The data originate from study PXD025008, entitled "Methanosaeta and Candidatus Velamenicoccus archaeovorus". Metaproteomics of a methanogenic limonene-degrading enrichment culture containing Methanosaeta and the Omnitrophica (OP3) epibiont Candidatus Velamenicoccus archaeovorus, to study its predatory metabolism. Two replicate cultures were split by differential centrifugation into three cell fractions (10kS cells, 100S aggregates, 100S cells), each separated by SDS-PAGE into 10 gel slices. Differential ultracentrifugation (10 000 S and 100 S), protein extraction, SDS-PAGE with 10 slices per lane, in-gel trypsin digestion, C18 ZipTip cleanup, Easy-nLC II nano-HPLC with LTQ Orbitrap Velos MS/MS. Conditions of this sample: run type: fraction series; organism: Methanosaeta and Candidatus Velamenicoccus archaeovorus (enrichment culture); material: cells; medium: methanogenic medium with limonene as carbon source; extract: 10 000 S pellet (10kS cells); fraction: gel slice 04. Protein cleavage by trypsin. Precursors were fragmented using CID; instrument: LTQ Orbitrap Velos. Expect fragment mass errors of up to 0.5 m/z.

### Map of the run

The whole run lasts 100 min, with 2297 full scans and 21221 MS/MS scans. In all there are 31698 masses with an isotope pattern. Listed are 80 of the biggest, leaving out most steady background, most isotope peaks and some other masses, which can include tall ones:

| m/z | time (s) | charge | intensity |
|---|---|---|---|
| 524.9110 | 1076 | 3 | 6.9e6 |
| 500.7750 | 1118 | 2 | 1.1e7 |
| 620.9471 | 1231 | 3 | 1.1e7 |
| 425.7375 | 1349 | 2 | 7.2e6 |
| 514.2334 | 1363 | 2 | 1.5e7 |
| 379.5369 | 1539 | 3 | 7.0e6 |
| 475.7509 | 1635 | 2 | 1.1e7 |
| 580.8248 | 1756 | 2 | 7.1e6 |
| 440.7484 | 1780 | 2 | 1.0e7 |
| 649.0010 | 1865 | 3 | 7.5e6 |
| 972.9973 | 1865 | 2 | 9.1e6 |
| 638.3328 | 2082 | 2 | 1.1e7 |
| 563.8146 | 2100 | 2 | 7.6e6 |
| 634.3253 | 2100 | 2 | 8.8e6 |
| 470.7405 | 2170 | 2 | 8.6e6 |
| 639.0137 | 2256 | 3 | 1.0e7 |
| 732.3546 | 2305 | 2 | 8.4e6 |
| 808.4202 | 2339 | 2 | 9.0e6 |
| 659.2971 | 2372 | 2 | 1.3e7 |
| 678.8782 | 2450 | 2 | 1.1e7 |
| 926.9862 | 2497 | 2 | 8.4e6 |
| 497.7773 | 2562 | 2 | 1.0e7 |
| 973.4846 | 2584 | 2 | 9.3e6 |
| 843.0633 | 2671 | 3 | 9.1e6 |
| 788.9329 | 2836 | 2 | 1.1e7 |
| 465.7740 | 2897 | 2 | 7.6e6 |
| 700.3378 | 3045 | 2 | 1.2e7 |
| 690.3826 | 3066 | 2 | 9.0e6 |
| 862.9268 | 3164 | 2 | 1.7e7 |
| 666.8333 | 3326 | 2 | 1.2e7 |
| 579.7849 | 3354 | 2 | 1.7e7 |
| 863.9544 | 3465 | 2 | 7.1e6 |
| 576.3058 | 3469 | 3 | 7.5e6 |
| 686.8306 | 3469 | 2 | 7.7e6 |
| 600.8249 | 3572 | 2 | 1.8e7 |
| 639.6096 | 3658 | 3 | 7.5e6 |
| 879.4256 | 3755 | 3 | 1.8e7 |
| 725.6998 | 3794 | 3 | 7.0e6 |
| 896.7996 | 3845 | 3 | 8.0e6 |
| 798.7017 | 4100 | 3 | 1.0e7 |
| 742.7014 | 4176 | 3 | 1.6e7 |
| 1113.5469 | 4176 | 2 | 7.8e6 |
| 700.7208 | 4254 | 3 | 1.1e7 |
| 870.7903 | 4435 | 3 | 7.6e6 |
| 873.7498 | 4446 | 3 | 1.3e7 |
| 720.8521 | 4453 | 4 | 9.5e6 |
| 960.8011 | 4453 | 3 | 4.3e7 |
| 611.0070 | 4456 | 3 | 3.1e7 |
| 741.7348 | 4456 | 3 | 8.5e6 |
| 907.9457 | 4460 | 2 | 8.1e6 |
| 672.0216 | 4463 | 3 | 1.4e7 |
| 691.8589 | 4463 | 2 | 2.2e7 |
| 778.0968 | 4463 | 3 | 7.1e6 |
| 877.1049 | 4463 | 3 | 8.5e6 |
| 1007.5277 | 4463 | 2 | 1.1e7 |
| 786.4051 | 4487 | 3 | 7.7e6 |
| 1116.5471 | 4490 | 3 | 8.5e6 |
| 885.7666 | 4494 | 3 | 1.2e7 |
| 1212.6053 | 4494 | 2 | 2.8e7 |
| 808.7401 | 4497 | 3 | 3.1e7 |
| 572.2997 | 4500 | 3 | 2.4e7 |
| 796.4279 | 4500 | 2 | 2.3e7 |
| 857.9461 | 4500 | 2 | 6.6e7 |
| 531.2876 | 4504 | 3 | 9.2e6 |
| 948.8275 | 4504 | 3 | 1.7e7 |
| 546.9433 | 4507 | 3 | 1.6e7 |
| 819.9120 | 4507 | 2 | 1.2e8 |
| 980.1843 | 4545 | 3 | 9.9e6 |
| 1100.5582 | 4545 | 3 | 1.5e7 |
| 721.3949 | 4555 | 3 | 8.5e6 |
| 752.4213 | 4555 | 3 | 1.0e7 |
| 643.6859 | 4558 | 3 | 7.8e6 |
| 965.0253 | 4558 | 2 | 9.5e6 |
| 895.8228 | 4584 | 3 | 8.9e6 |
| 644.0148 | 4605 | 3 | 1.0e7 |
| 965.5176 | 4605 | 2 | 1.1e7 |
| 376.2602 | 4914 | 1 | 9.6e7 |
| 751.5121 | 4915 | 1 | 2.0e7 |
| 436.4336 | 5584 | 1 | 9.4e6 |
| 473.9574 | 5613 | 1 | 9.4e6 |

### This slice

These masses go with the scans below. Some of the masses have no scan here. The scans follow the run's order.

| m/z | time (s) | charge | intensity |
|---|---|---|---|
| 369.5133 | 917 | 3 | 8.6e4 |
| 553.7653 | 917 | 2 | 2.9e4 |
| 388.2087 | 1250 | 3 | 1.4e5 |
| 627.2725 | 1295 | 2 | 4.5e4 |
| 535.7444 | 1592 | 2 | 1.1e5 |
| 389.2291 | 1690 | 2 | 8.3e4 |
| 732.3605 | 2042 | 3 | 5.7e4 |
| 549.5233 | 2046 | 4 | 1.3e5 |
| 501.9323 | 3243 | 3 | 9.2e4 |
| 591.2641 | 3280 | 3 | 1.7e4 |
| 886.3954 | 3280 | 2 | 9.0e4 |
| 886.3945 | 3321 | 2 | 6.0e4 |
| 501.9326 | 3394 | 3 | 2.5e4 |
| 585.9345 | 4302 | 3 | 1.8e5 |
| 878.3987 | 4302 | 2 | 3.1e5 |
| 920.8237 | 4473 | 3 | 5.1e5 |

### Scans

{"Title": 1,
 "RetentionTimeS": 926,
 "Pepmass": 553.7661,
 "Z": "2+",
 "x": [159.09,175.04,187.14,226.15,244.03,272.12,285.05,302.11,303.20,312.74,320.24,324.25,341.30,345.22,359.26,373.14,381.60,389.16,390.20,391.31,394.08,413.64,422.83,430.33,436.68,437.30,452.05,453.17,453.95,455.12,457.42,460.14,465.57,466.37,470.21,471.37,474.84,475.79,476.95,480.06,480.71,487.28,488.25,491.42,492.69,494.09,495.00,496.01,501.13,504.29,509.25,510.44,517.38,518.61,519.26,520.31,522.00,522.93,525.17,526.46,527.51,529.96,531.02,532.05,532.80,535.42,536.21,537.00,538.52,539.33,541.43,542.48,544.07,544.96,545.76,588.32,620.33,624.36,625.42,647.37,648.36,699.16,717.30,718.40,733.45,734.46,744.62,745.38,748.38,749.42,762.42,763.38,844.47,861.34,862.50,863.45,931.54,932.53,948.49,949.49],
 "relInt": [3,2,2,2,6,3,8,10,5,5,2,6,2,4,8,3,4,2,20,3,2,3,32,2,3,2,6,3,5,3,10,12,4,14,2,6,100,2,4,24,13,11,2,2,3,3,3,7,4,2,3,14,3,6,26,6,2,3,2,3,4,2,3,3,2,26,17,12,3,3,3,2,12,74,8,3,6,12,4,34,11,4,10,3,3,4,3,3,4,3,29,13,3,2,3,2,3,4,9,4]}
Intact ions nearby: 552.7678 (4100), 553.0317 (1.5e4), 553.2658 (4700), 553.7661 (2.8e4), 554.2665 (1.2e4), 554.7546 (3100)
What each peak is: 175.04 -> y1 | 303.20 -> y2 | 390.20 -> y3 | 519.26 -> y4 | 647.37 -> y5 | 762.42 -> y6 | 948.49 -> y7 | 474.84 -> y7²⁺ | 510.44 -> y8²⁺ | 345.22 -> b3 | 460.14 -> b4 | 588.32 -> b5 | 717.30 -> b6 | 544.96 -> precursor-H2O²⁺ | 391.31 -> y3 13C | 520.31 -> y4 13C | 648.36 -> y5 13C | 718.40 -> b6 13C | 763.38 -> y6 13C | 949.49 -> y7 13C
Top candidate: SAWDKESQR
How sure: 0.99
Other contenders: nothing close

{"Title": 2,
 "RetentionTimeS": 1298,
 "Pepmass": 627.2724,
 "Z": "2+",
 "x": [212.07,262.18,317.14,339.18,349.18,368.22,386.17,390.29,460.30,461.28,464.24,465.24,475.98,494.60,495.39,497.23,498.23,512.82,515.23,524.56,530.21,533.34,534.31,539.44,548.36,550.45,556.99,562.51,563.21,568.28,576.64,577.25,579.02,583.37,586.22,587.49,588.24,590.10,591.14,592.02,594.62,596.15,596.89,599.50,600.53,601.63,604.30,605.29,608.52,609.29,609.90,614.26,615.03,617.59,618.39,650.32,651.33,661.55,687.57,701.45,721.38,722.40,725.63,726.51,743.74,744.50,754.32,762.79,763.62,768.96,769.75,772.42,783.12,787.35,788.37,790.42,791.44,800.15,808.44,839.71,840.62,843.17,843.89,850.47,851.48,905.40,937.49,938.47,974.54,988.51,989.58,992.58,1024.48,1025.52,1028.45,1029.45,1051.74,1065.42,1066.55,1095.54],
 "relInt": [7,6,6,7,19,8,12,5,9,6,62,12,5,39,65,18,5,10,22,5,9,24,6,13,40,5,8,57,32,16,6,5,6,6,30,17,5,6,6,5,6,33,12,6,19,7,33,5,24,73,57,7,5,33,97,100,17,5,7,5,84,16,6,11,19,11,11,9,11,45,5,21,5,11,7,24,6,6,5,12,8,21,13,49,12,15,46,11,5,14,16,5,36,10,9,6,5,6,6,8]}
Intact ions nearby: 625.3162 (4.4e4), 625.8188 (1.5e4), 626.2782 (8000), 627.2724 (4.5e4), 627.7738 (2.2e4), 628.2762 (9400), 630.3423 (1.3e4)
What each peak is: 262.18 -> y2 | 349.18 -> y3 | 464.24 -> y4 | 650.32 -> y5 | 721.38 -> y6 | 850.47 -> y7 | 937.49 -> y8 | 1024.48 -> y9 | 512.82 -> y9²⁺ | 1095.54 -> y10 | 548.36 -> y10²⁺ | 317.14 -> b4 | 533.34 -> b6 | 604.30 -> b7 | 790.42 -> b8 | 905.40 -> b9 | 992.58 -> b10 | 212.07 -> b3-H2O | 386.17 -> b5-H2O | 515.23 -> b6-H2O | 772.42 -> b8-H2O | 618.39 -> precursor-H2O²⁺ | 465.24 -> y4 13C | 534.31 -> b6 13C | 605.29 -> b7 13C | 651.33 -> y5 13C | 722.40 -> y6 13C | 791.44 -> b8 13C | 851.48 -> y7 13C | 938.47 -> y8 13C | 1025.52 -> y9 13C
Top candidate: GTASSEAWDSSR
How sure: 0.99
Other contenders: nothing close

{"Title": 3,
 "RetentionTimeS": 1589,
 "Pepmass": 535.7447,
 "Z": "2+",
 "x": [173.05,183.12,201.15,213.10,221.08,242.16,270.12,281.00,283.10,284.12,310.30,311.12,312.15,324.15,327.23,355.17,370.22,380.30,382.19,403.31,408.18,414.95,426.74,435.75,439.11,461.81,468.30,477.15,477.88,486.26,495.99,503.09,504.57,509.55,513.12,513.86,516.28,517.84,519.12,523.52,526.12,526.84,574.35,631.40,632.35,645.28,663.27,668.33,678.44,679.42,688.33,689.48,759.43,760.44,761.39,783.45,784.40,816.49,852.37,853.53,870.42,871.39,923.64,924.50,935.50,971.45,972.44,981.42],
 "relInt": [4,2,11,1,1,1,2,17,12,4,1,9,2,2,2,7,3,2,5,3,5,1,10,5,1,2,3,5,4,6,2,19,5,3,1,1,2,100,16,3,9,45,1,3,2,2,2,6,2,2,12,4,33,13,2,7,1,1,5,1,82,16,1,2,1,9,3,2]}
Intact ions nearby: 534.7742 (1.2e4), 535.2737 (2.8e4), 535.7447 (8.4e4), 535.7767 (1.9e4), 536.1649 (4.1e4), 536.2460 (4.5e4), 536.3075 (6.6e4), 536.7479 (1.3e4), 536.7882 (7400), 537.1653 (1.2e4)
What each peak is: 408.18 -> y4 | 668.33 -> y6 | 783.45 -> y7 | 870.42 -> y8 | 435.75 -> y8²⁺ | 971.45 -> y9 | 486.26 -> y9²⁺ | 201.15 -> b2 | 403.31 -> b4 | 663.27 -> b6 | 924.50 -> b9 | 852.37 -> y8-H2O | 426.74 -> y8-H2O²⁺ | 759.43 -> b8-H2O | 526.84 -> precursor-H2O²⁺ | 760.44 -> b8-H2O 13C | 784.40 -> y7 13C | 853.53 -> y8-H2O 13C | 871.39 -> y8 13C | 972.44 -> y9 13C
Top candidate: VTSDMEGGFK
How sure: 0.90
Other contenders: nothing close

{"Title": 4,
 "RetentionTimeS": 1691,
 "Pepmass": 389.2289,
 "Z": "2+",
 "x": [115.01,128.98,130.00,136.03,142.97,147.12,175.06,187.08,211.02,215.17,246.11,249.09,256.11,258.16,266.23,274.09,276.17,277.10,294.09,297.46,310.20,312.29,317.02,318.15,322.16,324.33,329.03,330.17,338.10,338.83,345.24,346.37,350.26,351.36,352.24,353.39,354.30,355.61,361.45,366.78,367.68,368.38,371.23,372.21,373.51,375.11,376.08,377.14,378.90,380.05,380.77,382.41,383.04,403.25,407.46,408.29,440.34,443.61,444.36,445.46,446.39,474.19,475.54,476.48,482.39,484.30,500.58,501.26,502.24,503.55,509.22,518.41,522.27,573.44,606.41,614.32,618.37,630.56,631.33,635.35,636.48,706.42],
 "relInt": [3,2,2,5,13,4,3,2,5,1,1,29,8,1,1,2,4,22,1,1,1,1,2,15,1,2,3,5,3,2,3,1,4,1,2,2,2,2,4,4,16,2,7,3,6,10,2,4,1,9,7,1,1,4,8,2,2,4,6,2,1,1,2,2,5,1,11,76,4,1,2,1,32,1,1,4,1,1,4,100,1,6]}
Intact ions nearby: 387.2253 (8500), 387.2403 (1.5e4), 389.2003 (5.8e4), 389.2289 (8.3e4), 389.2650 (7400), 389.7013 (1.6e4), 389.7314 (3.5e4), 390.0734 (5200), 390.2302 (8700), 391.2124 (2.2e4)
What each peak is: 147.12 -> y1 | 276.17 -> y2 | 375.11 -> y3 | 522.27 -> y4 | 635.35 -> y5 | 318.15 -> y5²⁺ | 706.42 -> y6 | 142.97 -> b2 | 256.11 -> b3 | 403.25 -> b4 | 631.33 -> b6 | 115.01 -> a2 | 380.05 -> precursor-H2O²⁺ | 376.08 -> y3 13C | 636.48 -> y5 13C
Top candidate: AALFVEK
How sure: 0.99
Other contenders: nothing close

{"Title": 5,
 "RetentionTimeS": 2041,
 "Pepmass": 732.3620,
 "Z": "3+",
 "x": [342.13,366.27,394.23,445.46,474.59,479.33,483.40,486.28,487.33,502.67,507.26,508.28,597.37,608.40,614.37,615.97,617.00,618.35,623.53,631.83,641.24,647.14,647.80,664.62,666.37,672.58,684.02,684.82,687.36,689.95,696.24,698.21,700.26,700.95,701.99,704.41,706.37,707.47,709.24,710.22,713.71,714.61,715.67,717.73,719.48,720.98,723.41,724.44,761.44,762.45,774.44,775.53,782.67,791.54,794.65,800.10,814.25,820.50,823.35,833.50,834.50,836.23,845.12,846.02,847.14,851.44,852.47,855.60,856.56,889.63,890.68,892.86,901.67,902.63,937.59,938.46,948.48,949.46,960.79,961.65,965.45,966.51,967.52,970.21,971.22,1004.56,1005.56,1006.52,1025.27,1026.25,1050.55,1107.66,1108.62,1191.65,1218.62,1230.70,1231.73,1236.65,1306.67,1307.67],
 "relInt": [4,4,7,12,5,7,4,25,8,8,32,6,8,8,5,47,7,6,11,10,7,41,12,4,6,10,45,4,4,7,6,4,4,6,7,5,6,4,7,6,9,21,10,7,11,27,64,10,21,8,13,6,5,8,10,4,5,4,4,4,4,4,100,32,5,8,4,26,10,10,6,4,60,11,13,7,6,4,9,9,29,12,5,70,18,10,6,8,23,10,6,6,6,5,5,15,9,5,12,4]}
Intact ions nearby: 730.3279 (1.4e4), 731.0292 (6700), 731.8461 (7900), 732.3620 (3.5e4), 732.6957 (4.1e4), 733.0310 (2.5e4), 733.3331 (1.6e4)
What each peak is: 486.28 -> y4 | 614.37 -> y5 | 761.44 -> y6 | 889.63 -> y7 | 445.46 -> y7²⁺ | 1004.56 -> y8 | 1230.70 -> y10 | 615.97 -> y10²⁺ | 794.65 -> y13²⁺ | 845.12 -> y14²⁺ | 901.67 -> y15²⁺ | 970.21 -> y16²⁺ | 647.14 -> y16³⁺ | 713.71 -> y18³⁺ | 394.23 -> b4 | 507.26 -> b5 | 608.40 -> b6 | 723.41 -> b7 | 851.44 -> b8 | 965.45 -> b9 | 483.40 -> b9²⁺ | 1191.65 -> b11 | 1306.67 -> b12 | 791.54 -> b14²⁺ | 855.60 -> b15²⁺ | 960.79 -> b17²⁺ | 684.02 -> b18³⁺ | 706.37 -> b7-NH3 | 948.48 -> b9-NH3 | 1025.27 -> b18²⁺ or y17-H2O²⁺ | 487.33 -> y4 13C | 508.28 -> b5 13C | 724.44 -> b7 13C | 762.45 -> y6 13C | 852.47 -> b8 13C | 890.68 -> y7 13C | 949.46 -> b9-NH3 13C | 966.51 -> b9 13C | 1005.56 -> y8 13C | 1231.73 -> y10 13C | 1307.67 -> b12 13C
Top candidate: GAQHITDQNPEDKFQPLEK
How sure: 0.99
Other contenders: nothing close

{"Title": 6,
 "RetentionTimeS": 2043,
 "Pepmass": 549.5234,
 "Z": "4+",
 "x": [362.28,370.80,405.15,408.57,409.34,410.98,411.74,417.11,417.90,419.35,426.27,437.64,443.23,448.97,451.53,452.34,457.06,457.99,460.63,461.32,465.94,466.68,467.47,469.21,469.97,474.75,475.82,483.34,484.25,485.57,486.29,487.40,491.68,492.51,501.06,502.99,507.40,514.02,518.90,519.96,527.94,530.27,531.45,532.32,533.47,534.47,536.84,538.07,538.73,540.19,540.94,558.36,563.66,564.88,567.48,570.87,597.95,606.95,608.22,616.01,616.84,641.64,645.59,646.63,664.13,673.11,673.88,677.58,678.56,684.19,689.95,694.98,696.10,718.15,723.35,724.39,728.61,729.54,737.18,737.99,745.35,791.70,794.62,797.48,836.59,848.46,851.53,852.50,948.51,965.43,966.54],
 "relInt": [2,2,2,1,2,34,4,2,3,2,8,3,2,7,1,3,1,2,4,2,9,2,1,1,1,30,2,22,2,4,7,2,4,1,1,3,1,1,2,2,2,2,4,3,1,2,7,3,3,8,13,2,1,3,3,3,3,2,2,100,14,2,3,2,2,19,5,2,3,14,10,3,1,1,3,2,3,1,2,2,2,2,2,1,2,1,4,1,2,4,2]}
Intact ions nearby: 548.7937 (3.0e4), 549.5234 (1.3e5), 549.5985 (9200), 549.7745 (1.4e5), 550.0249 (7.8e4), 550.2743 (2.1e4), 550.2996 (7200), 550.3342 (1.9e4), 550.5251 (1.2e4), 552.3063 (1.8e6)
The same neutral mass as scan 5, at another charge and at about the same time. The peaks in common include that scan's b7, b8, b9, b9²⁺, y4 and y10²⁺.
What each peak is: 486.29 -> y4 | 567.48 -> y9²⁺ | 616.01 -> y10²⁺ | 410.98 -> y10³⁺ | 673.11 -> y11²⁺ | 689.95 -> y17³⁺ | 723.35 -> b7 | 851.53 -> b8 | 965.43 -> b9 | 483.34 -> b9²⁺ | 487.40 -> y4 13C | 724.39 -> b7 13C | 852.50 -> b8 13C | 966.54 -> b9 13C
Top candidate: GAQHITDQNPEDKFQPLEK
How sure: 0.99
Other contenders: nothing close

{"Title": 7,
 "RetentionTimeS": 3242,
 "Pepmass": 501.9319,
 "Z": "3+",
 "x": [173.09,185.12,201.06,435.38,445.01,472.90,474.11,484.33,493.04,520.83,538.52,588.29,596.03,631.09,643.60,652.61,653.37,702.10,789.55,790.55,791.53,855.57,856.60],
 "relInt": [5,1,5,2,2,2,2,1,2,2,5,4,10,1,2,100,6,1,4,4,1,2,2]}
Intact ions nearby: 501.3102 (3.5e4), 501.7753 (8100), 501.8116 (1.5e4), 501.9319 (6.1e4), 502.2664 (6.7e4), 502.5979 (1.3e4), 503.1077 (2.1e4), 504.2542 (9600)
What each peak is: 538.52 -> y10²⁺ | 596.03 -> y11²⁺ | 652.61 -> y12²⁺ | 201.06 -> b2
Top candidate: TVLDMN(deam)GADKLLGR
How sure: 0.80
Other contenders: nothing close

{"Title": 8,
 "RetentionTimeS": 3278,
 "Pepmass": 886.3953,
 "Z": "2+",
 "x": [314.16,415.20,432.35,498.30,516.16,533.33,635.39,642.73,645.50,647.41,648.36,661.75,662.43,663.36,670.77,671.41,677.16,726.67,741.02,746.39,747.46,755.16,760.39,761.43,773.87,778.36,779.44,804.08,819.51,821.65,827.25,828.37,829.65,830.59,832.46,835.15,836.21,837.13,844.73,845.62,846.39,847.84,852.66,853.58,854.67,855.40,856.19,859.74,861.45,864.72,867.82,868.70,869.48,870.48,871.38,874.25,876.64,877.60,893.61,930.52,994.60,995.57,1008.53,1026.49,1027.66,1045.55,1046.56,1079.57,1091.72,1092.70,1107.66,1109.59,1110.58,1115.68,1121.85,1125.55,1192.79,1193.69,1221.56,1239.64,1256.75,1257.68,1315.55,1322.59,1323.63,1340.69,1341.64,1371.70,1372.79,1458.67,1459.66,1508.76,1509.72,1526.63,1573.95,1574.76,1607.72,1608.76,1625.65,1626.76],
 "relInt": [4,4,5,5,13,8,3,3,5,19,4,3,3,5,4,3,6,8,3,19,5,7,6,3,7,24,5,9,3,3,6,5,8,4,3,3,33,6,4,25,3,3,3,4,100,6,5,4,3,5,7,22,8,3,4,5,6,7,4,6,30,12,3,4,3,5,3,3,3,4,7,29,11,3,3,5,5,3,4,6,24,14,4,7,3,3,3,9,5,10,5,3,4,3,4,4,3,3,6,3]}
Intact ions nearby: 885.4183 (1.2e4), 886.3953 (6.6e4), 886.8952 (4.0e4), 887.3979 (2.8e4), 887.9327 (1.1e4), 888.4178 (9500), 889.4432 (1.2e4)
What each peak is: 432.35 -> y3 | 533.33 -> y4 | 647.41 -> y5 | 746.39 -> y6 | 893.61 -> y7 | 994.60 -> y8 | 1109.59 -> y9 | 1256.75 -> y10 | 1371.70 -> y11 | 1458.67 -> y12 | 836.21 -> y14²⁺ | 314.16 -> b3 | 516.16 -> b5 | 663.36 -> b6 | 778.36 -> b7 | 1026.49 -> b9 | 1125.55 -> b10 | 1340.69 -> b12 | 1526.63 -> b13 | 1625.65 -> b14 | 760.39 -> b7-H2O | 861.45 -> b8-H2O | 1221.56 -> b11-H2O | 1322.59 -> b12-H2O | 1509.72 -> b13-NH3 | 1607.72 -> b14-H2O | 1608.76 -> b14-NH3 | 635.39 -> a6 | 648.36 -> y5 13C | 747.46 -> y6 13C | 761.43 -> b7-H2O 13C | 779.44 -> b7 13C | 995.57 -> y8 13C | 1027.66 -> b9 13C | 1110.58 -> y9 13C | 1257.68 -> y10 13C | 1372.79 -> y11 13C | 1459.66 -> y12 13C | 1626.76 -> b14 13C
Top candidate: TPDSDFDTM(ox)VNTWVK
How sure: 0.99
Other contenders: nothing close

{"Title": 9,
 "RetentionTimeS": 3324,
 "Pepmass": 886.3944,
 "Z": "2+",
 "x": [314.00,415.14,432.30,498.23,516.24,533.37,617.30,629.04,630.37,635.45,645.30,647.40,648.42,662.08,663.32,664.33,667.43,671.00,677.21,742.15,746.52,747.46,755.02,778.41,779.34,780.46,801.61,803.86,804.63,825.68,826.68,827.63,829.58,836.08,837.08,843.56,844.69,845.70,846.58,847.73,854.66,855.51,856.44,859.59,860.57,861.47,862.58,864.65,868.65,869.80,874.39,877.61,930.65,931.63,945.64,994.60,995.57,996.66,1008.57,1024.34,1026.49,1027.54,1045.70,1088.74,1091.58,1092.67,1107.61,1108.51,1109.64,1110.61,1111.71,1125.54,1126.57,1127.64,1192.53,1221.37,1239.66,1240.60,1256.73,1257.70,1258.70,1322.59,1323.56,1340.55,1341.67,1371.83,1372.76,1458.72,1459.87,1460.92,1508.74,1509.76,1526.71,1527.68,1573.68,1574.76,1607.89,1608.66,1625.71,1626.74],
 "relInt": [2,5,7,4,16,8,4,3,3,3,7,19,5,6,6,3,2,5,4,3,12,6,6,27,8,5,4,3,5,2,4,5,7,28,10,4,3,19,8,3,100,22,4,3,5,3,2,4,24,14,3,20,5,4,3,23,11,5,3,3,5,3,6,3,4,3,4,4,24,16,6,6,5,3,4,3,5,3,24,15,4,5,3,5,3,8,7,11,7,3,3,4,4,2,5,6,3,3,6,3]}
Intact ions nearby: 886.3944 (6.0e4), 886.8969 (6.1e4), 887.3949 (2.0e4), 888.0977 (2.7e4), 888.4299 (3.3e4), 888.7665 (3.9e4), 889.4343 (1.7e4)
Same precursor as scan 8. Recurring here: scan 8's y4, y5, y6, y8, y9, y10, y12 and y14²⁺.
What each peak is: 432.30 -> y3 | 533.37 -> y4 | 647.40 -> y5 | 746.52 -> y6 | 994.60 -> y8 | 1109.64 -> y9 | 1256.73 -> y10 | 1458.72 -> y12 | 1573.68 -> y13 | 836.08 -> y14²⁺ | 516.24 -> b5 | 663.32 -> b6 | 778.41 -> b7 | 1026.49 -> b9 | 1125.54 -> b10 | 1340.55 -> b12 | 1526.71 -> b13 | 1625.71 -> b14 | 630.37 -> y5-NH3 | 1091.58 -> y9-H2O | 498.23 -> b5-H2O | 645.30 -> b6-H2O | 1107.61 -> b10-H2O | 1322.59 -> b12-H2O | 1508.74 -> b13-H2O | 1509.76 -> b13-NH3 | 635.45 -> a6 | 877.61 -> precursor-H2O²⁺ | 648.42 -> y5 13C | 664.33 -> b6 13C | 747.46 -> y6 13C | 779.34 -> b7 13C | 995.57 -> y8 13C | 1027.54 -> b9 13C | 1110.61 -> y9 13C | 1126.57 -> b10 13C | 1257.70 -> y10 13C | 1341.67 -> b12 13C | 1459.87 -> y12 13C | 1527.68 -> b13 13C | 1626.74 -> b14 13C
Top candidate: TPDSDFDTM(ox)VNTWVK
How sure: 0.99
Other contenders: nothing close

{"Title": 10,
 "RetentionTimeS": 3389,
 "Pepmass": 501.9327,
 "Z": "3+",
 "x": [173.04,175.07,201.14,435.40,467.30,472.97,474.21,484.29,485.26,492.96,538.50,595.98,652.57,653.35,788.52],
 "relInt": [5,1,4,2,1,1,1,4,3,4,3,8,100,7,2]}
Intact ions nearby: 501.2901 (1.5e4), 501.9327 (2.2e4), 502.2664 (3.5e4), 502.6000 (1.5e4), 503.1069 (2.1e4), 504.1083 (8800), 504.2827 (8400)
What each peak is: 175.07 -> y1 | 538.50 -> y10²⁺ | 595.98 -> y11²⁺ | 652.57 -> y12²⁺ | 435.40 -> y12³⁺ | 201.14 -> b2
Top candidate: TVLDMN(deam)GADKLLGR
How sure: 0.80
Other contenders: nothing close

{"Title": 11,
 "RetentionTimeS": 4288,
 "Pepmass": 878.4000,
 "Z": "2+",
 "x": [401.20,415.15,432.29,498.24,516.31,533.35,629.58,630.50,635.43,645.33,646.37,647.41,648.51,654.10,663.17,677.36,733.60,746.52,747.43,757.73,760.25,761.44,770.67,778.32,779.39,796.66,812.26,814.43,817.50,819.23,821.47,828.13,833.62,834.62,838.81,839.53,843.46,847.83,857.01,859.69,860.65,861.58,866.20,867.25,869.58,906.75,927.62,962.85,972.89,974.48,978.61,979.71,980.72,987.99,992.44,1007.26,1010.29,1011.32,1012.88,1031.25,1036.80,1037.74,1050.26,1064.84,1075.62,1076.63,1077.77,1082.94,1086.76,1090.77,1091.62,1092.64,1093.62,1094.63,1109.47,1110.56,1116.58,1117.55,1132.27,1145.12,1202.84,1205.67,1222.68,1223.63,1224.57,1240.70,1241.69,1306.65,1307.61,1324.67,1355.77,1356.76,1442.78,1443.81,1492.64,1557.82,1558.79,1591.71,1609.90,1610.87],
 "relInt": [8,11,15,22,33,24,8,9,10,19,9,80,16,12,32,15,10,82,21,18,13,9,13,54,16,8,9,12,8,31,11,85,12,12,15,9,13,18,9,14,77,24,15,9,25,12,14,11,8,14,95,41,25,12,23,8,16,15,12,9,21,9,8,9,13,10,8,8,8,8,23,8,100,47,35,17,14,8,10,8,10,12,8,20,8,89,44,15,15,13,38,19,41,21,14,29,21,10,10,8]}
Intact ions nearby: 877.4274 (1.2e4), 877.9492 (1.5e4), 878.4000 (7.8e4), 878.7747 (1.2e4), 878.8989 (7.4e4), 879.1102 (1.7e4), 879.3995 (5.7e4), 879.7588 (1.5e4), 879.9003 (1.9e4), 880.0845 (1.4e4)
Compared with scan 9, the neutral mass is about 15.99 Da lighter. Recurring here: that scan's b5, b7, y3, y4, y5 and y6. Moved by the same mass: that scan's b10 to 1109.47, b12 to 1324.67, b14 to 1609.90, y8 to 978.61, y9 to 1093.62.
What each peak is: 432.29 -> y3 | 533.35 -> y4 | 647.41 -> y5 | 746.52 -> y6 | 978.61 -> y8 | 1093.62 -> y9 | 1240.70 -> y10 | 1355.77 -> y11 | 1442.78 -> y12 | 1557.82 -> y13 | 828.13 -> y14²⁺ | 401.20 -> b4 | 516.31 -> b5 | 778.32 -> b7 | 1109.47 -> b10 | 1324.67 -> b12 | 1609.90 -> b14 | 629.58 -> y5-H2O | 1075.62 -> y9-H2O | 1222.68 -> y10-H2O | 498.24 -> b5-H2O | 645.33 -> b6-H2O | 992.44 -> b9-H2O | 1091.62 -> b10-H2O | 1306.65 -> b12-H2O | 1492.64 -> b13-H2O | 1591.71 -> b14-H2O | 635.43 -> a6 | 1223.63 -> b11 or y10-NH3 | 869.58 -> precursor-H2O²⁺ | 646.37 -> b6-H2O 13C | 648.51 -> y5 13C | 747.43 -> y6 13C | 779.39 -> b7 13C | 979.71 -> y8 13C | 1092.64 -> b10-H2O 13C | 1094.63 -> y9 13C | 1110.56 -> b10 13C | 1241.69 -> y10 13C | 1356.76 -> y11 13C | 1443.81 -> y12 13C | 1558.79 -> y13 13C | 1610.87 -> b14 13C
Top candidate: TPDSDFDTMVNTWVK
How sure: 0.99
Other contenders: nothing close

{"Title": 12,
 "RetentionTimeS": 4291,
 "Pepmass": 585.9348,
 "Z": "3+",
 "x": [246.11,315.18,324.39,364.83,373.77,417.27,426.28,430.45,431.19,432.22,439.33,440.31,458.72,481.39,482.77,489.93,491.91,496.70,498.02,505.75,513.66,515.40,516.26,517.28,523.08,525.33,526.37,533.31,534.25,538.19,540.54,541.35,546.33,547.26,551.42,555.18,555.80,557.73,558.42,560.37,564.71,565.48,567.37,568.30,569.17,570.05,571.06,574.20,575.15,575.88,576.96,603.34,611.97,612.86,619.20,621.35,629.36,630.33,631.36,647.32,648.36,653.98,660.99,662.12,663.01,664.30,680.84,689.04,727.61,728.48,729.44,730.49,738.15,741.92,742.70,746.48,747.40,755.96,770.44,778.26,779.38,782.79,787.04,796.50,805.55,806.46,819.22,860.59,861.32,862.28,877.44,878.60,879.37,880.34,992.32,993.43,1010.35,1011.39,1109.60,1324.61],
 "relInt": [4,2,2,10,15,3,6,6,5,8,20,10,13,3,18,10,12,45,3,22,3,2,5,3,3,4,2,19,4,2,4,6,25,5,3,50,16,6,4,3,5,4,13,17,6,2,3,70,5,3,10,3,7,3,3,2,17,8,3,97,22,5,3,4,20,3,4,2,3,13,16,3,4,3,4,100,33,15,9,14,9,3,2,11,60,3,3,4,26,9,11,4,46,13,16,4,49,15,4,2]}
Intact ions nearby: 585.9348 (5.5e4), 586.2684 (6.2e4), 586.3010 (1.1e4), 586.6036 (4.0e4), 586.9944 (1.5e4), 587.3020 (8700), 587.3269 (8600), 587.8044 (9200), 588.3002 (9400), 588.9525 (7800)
The same neutral mass as scan 11, at another charge and at about the same time. Recurring here: scan 11's b7, b12, y3, y4, y5 and y6.
What each peak is: 246.11 -> y2 | 432.22 -> y3 | 533.31 -> y4 | 647.32 -> y5 | 746.48 -> y6 | 373.77 -> y6²⁺ | 877.44 -> y7 | 439.33 -> y7²⁺ | 489.93 -> y8²⁺ | 778.26 -> b7 | 879.37 -> b8 | 1010.35 -> b9 | 505.75 -> b9²⁺ | 555.18 -> b10²⁺ | 1324.61 -> b12 | 663.01 -> b12²⁺ | 755.96 -> b13²⁺ | 805.55 -> b14²⁺ | 629.36 -> y5-H2O | 728.48 -> y6-H2O | 729.44 -> y6-NH3 | 770.44 -> y13-H2O²⁺ | 861.32 -> b8-H2O | 992.32 -> b9-H2O | 496.70 -> b9-H2O²⁺ | 546.33 -> b10-H2O²⁺ | 796.50 -> b14-H2O²⁺ | 534.25 -> y4 13C | 648.36 -> y5 13C | 730.49 -> y6-NH3 13C | 747.40 -> y6 13C | 862.28 -> b8-H2O 13C | 878.60 -> y7 13C | 880.34 -> b8 13C | 993.43 -> b9-H2O 13C | 1011.39 -> b9 13C
Top candidate: TPDSDFDTMVNTWVK
How sure: 0.99
Other contenders: nothing close

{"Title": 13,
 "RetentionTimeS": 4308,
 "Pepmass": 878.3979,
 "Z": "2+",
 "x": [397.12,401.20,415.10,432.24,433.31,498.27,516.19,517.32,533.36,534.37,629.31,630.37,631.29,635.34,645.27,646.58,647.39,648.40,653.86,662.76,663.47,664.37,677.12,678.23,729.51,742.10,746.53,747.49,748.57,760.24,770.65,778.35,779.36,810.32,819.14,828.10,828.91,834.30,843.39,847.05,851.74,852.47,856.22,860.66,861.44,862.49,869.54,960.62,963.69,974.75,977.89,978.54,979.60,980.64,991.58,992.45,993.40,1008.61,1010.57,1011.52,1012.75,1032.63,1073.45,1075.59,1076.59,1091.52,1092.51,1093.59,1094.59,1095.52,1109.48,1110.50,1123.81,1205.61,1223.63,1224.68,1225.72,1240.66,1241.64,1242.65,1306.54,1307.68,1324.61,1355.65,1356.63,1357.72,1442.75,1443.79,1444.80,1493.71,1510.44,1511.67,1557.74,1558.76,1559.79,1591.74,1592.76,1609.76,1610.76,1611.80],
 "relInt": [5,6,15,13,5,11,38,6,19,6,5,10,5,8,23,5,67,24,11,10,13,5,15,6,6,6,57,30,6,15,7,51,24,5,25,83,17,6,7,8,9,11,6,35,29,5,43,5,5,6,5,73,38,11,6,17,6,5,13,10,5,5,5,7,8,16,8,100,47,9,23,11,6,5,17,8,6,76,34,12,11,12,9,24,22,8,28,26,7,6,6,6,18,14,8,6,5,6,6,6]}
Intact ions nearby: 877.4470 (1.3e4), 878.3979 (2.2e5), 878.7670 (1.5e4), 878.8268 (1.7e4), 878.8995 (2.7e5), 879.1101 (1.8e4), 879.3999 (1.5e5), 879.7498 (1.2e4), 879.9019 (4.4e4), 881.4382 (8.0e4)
Same neutral mass as scan 12, in a different charge state and at about the same time. Recurring here: that scan's b7, b9, b12, y3, y4, y5 and y6.
What each peak is: 432.24 -> y3 | 533.36 -> y4 | 647.39 -> y5 | 746.53 -> y6 | 978.54 -> y8 | 1093.59 -> y9 | 1240.66 -> y10 | 1355.65 -> y11 | 1442.75 -> y12 | 1557.74 -> y13 | 828.10 -> y14²⁺ | 401.20 -> b4 | 516.19 -> b5 | 778.35 -> b7 | 1010.57 -> b9 | 1109.48 -> b10 | 1324.61 -> b12 | 1609.76 -> b14 | 629.31 -> y5-H2O | 630.37 -> y5-NH3 | 729.51 -> y6-NH3 | 960.62 -> y8-H2O | 1075.59 -> y9-H2O | 1076.59 -> y9-NH3 | 498.27 -> b5-H2O | 645.27 -> b6-H2O | 760.24 -> b7-H2O | 992.45 -> b9-H2O | 1091.52 -> b10-H2O | 1205.61 -> b11-H2O | 1306.54 -> b12-H2O | 1493.71 -> b13-NH3 | 1591.74 -> b14-H2O | 635.34 -> a6 | 1223.63 -> b11 or y10-NH3 | 869.54 -> precursor-H2O²⁺ | 433.31 -> y3 13C | 517.32 -> b5 13C | 534.37 -> y4 13C | 648.40 -> y5 13C | 747.49 -> y6 13C | 779.36 -> b7 13C | 979.60 -> y8 13C | 993.40 -> b9-H2O 13C | 1011.52 -> b9 13C | 1092.51 -> b10-H2O 13C | 1094.59 -> y9 13C | 1110.50 -> b10 13C | 1241.64 -> y10 13C | 1356.63 -> y11 13C | 1443.79 -> y12 13C | 1558.76 -> y13 13C | 1610.76 -> b14 13C
Top candidate: TPDSDFDTMVNTWVK
How sure: 0.99
Other contenders: nothing close

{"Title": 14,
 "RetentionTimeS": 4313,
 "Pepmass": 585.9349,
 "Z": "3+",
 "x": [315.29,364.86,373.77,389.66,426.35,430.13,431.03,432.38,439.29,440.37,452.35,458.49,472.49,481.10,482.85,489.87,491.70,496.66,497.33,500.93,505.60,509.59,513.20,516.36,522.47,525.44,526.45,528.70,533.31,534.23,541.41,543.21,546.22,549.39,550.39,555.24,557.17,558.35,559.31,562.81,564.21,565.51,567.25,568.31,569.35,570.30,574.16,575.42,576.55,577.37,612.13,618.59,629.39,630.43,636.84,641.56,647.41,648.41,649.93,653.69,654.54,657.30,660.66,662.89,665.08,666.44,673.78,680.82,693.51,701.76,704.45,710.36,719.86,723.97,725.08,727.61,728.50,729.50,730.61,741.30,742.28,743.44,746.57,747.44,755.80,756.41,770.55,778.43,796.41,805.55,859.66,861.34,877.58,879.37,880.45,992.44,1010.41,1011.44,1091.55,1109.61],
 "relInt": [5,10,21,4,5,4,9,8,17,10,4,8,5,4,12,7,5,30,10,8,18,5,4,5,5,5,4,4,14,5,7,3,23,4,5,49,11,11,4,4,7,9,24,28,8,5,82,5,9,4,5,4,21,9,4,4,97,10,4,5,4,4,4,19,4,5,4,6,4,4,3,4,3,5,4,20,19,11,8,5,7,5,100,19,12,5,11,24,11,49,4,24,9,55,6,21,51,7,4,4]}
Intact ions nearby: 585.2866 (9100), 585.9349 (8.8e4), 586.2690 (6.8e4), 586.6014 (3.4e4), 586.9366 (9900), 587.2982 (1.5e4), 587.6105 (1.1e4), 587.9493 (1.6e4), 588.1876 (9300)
Same precursor as scan 12 and at about the same time. Recurring here: that scan's y3, y4, y5, y6, y6²⁺, y7, y7²⁺ and y8²⁺.
What each peak is: 432.38 -> y3 | 533.31 -> y4 | 647.41 -> y5 | 746.57 -> y6 | 373.77 -> y6²⁺ | 877.58 -> y7 | 439.29 -> y7²⁺ | 489.87 -> y8²⁺ | 778.43 -> b7 | 879.37 -> b8 | 1010.41 -> b9 | 505.60 -> b9²⁺ | 1109.61 -> b10 | 555.24 -> b10²⁺ | 662.89 -> b12²⁺ | 755.80 -> b13²⁺ | 805.55 -> b14²⁺ | 629.39 -> y5-H2O | 770.55 -> y13-H2O²⁺ | 861.34 -> b8-H2O | 992.44 -> b9-H2O | 496.66 -> b9-H2O²⁺ | 546.22 -> b10-H2O²⁺ | 796.41 -> b14-H2O²⁺ | 534.23 -> y4 13C | 630.43 -> y5-H2O 13C | 648.41 -> y5 13C | 747.44 -> y6 13C | 880.45 -> b8 13C | 1011.44 -> b9 13C
Top candidate: TPDSDFDTMVNTWVK
How sure: 0.99
Other contenders: nothing close

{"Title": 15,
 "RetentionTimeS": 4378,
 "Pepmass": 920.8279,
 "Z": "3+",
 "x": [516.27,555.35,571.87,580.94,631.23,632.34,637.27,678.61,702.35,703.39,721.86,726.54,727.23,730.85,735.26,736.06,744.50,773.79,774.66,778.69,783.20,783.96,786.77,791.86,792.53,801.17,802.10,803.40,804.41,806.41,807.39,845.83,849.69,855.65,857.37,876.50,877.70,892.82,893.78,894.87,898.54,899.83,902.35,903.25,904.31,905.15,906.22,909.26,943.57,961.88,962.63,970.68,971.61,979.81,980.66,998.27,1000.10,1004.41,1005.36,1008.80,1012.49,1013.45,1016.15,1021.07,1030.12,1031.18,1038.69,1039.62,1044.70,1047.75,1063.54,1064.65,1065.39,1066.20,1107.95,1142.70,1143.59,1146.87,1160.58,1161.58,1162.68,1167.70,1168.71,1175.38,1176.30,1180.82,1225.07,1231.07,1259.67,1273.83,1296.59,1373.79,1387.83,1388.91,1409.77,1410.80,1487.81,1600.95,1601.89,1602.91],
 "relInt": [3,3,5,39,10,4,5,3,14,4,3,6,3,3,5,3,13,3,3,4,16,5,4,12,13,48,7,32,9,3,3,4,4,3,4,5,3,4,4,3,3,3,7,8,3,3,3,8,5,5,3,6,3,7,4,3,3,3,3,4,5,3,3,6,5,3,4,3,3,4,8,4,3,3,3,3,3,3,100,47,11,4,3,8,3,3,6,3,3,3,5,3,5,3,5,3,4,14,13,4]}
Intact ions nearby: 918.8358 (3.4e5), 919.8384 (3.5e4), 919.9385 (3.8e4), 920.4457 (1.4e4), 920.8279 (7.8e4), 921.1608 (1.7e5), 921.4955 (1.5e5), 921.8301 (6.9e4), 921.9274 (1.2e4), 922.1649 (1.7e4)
What each peak is: 516.27 -> y5 | 631.23 -> y6 | 702.35 -> y7 | 803.40 -> y8 | 1063.54 -> y10 | 1160.58 -> y11 | 580.94 -> y11²⁺ | 555.35 -> b5 | 943.57 -> b9 | 1373.79 -> b13 | 1487.81 -> b14 | 744.50 -> b14²⁺ | 1600.95 -> b15 | 801.17 -> b15²⁺ | 1030.12 -> b19²⁺ | 791.86 -> b15-H2O²⁺ | 632.34 -> y6 13C | 703.39 -> y7 13C | 804.41 -> y8 13C | 1064.65 -> y10 13C | 1161.58 -> y11 13C | 1601.89 -> b15 13C
Top candidate: AKIELSSTLTTDINLPFITADNTGPK
How sure: 0.99
Other contenders: nothing close

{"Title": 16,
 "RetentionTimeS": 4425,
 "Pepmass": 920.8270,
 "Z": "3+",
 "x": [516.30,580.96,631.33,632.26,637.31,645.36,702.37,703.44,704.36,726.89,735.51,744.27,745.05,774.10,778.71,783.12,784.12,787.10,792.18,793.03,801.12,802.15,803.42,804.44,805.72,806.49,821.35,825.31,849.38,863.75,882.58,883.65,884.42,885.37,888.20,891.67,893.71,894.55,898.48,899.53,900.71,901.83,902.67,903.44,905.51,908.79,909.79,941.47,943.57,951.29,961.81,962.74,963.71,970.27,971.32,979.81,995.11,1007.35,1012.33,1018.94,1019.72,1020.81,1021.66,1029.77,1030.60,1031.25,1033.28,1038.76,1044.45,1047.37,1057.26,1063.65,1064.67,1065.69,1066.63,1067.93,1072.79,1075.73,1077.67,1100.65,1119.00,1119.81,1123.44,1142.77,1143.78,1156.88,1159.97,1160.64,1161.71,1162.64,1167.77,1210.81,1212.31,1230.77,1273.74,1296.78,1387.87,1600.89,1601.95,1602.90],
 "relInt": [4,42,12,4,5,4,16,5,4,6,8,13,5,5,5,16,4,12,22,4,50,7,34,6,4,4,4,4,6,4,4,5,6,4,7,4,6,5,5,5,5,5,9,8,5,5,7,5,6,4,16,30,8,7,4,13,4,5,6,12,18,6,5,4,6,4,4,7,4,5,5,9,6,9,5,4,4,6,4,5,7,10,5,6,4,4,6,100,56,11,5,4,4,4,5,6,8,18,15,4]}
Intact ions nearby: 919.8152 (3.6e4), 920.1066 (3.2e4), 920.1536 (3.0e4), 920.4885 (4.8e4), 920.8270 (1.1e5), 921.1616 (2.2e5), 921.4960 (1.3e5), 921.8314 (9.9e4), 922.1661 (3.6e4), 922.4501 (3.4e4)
Same precursor as scan 15. Recurring here: scan 15's b15²⁺, y5, y6, y7, y8, y10, y11 and y11²⁺.
What each peak is: 516.30 -> y5 | 631.33 -> y6 | 702.37 -> y7 | 803.42 -> y8 | 1063.65 -> y10 | 1160.64 -> y11 | 580.96 -> y11²⁺ | 1273.74 -> y12 | 943.57 -> b9 | 744.27 -> b14²⁺ | 1600.89 -> b15 | 801.12 -> b15²⁺ | 979.81 -> b18²⁺ | 1065.69 -> b20²⁺ | 1230.77 -> b23²⁺ | 898.48 -> y9-H2O | 735.51 -> b14-H2O²⁺ | 792.18 -> b15-H2O²⁺ | 632.26 -> y6 13C | 703.44 -> y7 13C | 804.44 -> y8 13C | 1064.67 -> y10 13C | 1161.71 -> y11 13C | 1601.95 -> b15 13C
Top candidate: AKIELSSTLTTDINLPFITADNTGPK
How sure: 0.90
Other contenders: nothing close

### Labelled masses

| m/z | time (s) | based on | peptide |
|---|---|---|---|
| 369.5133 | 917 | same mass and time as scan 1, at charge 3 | SAWDKESQR |
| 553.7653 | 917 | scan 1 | SAWDKESQR |
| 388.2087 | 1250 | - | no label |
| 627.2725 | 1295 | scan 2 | GTASSEAWDSSR |
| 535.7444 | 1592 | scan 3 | VTSDMEGGFK |
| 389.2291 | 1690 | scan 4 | AALFVEK |
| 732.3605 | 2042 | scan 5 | GAQHITDQNPEDKFQPLEK |
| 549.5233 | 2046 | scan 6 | GAQHITDQNPEDKFQPLEK |
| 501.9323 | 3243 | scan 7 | TVLDMN(deam)GADKLLGR (uncertain) |
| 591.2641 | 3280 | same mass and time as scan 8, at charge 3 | TPDSDFDTM(ox)VNTWVK |
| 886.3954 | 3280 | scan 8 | TPDSDFDTM(ox)VNTWVK |
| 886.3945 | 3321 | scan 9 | TPDSDFDTM(ox)VNTWVK |
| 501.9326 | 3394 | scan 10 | TVLDMN(deam)GADKLLGR (uncertain) |
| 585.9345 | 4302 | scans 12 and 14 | TPDSDFDTMVNTWVK |
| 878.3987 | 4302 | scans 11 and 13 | TPDSDFDTMVNTWVK |
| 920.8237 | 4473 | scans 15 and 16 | AKIELSSTLTTDINLPFITADNTGPK |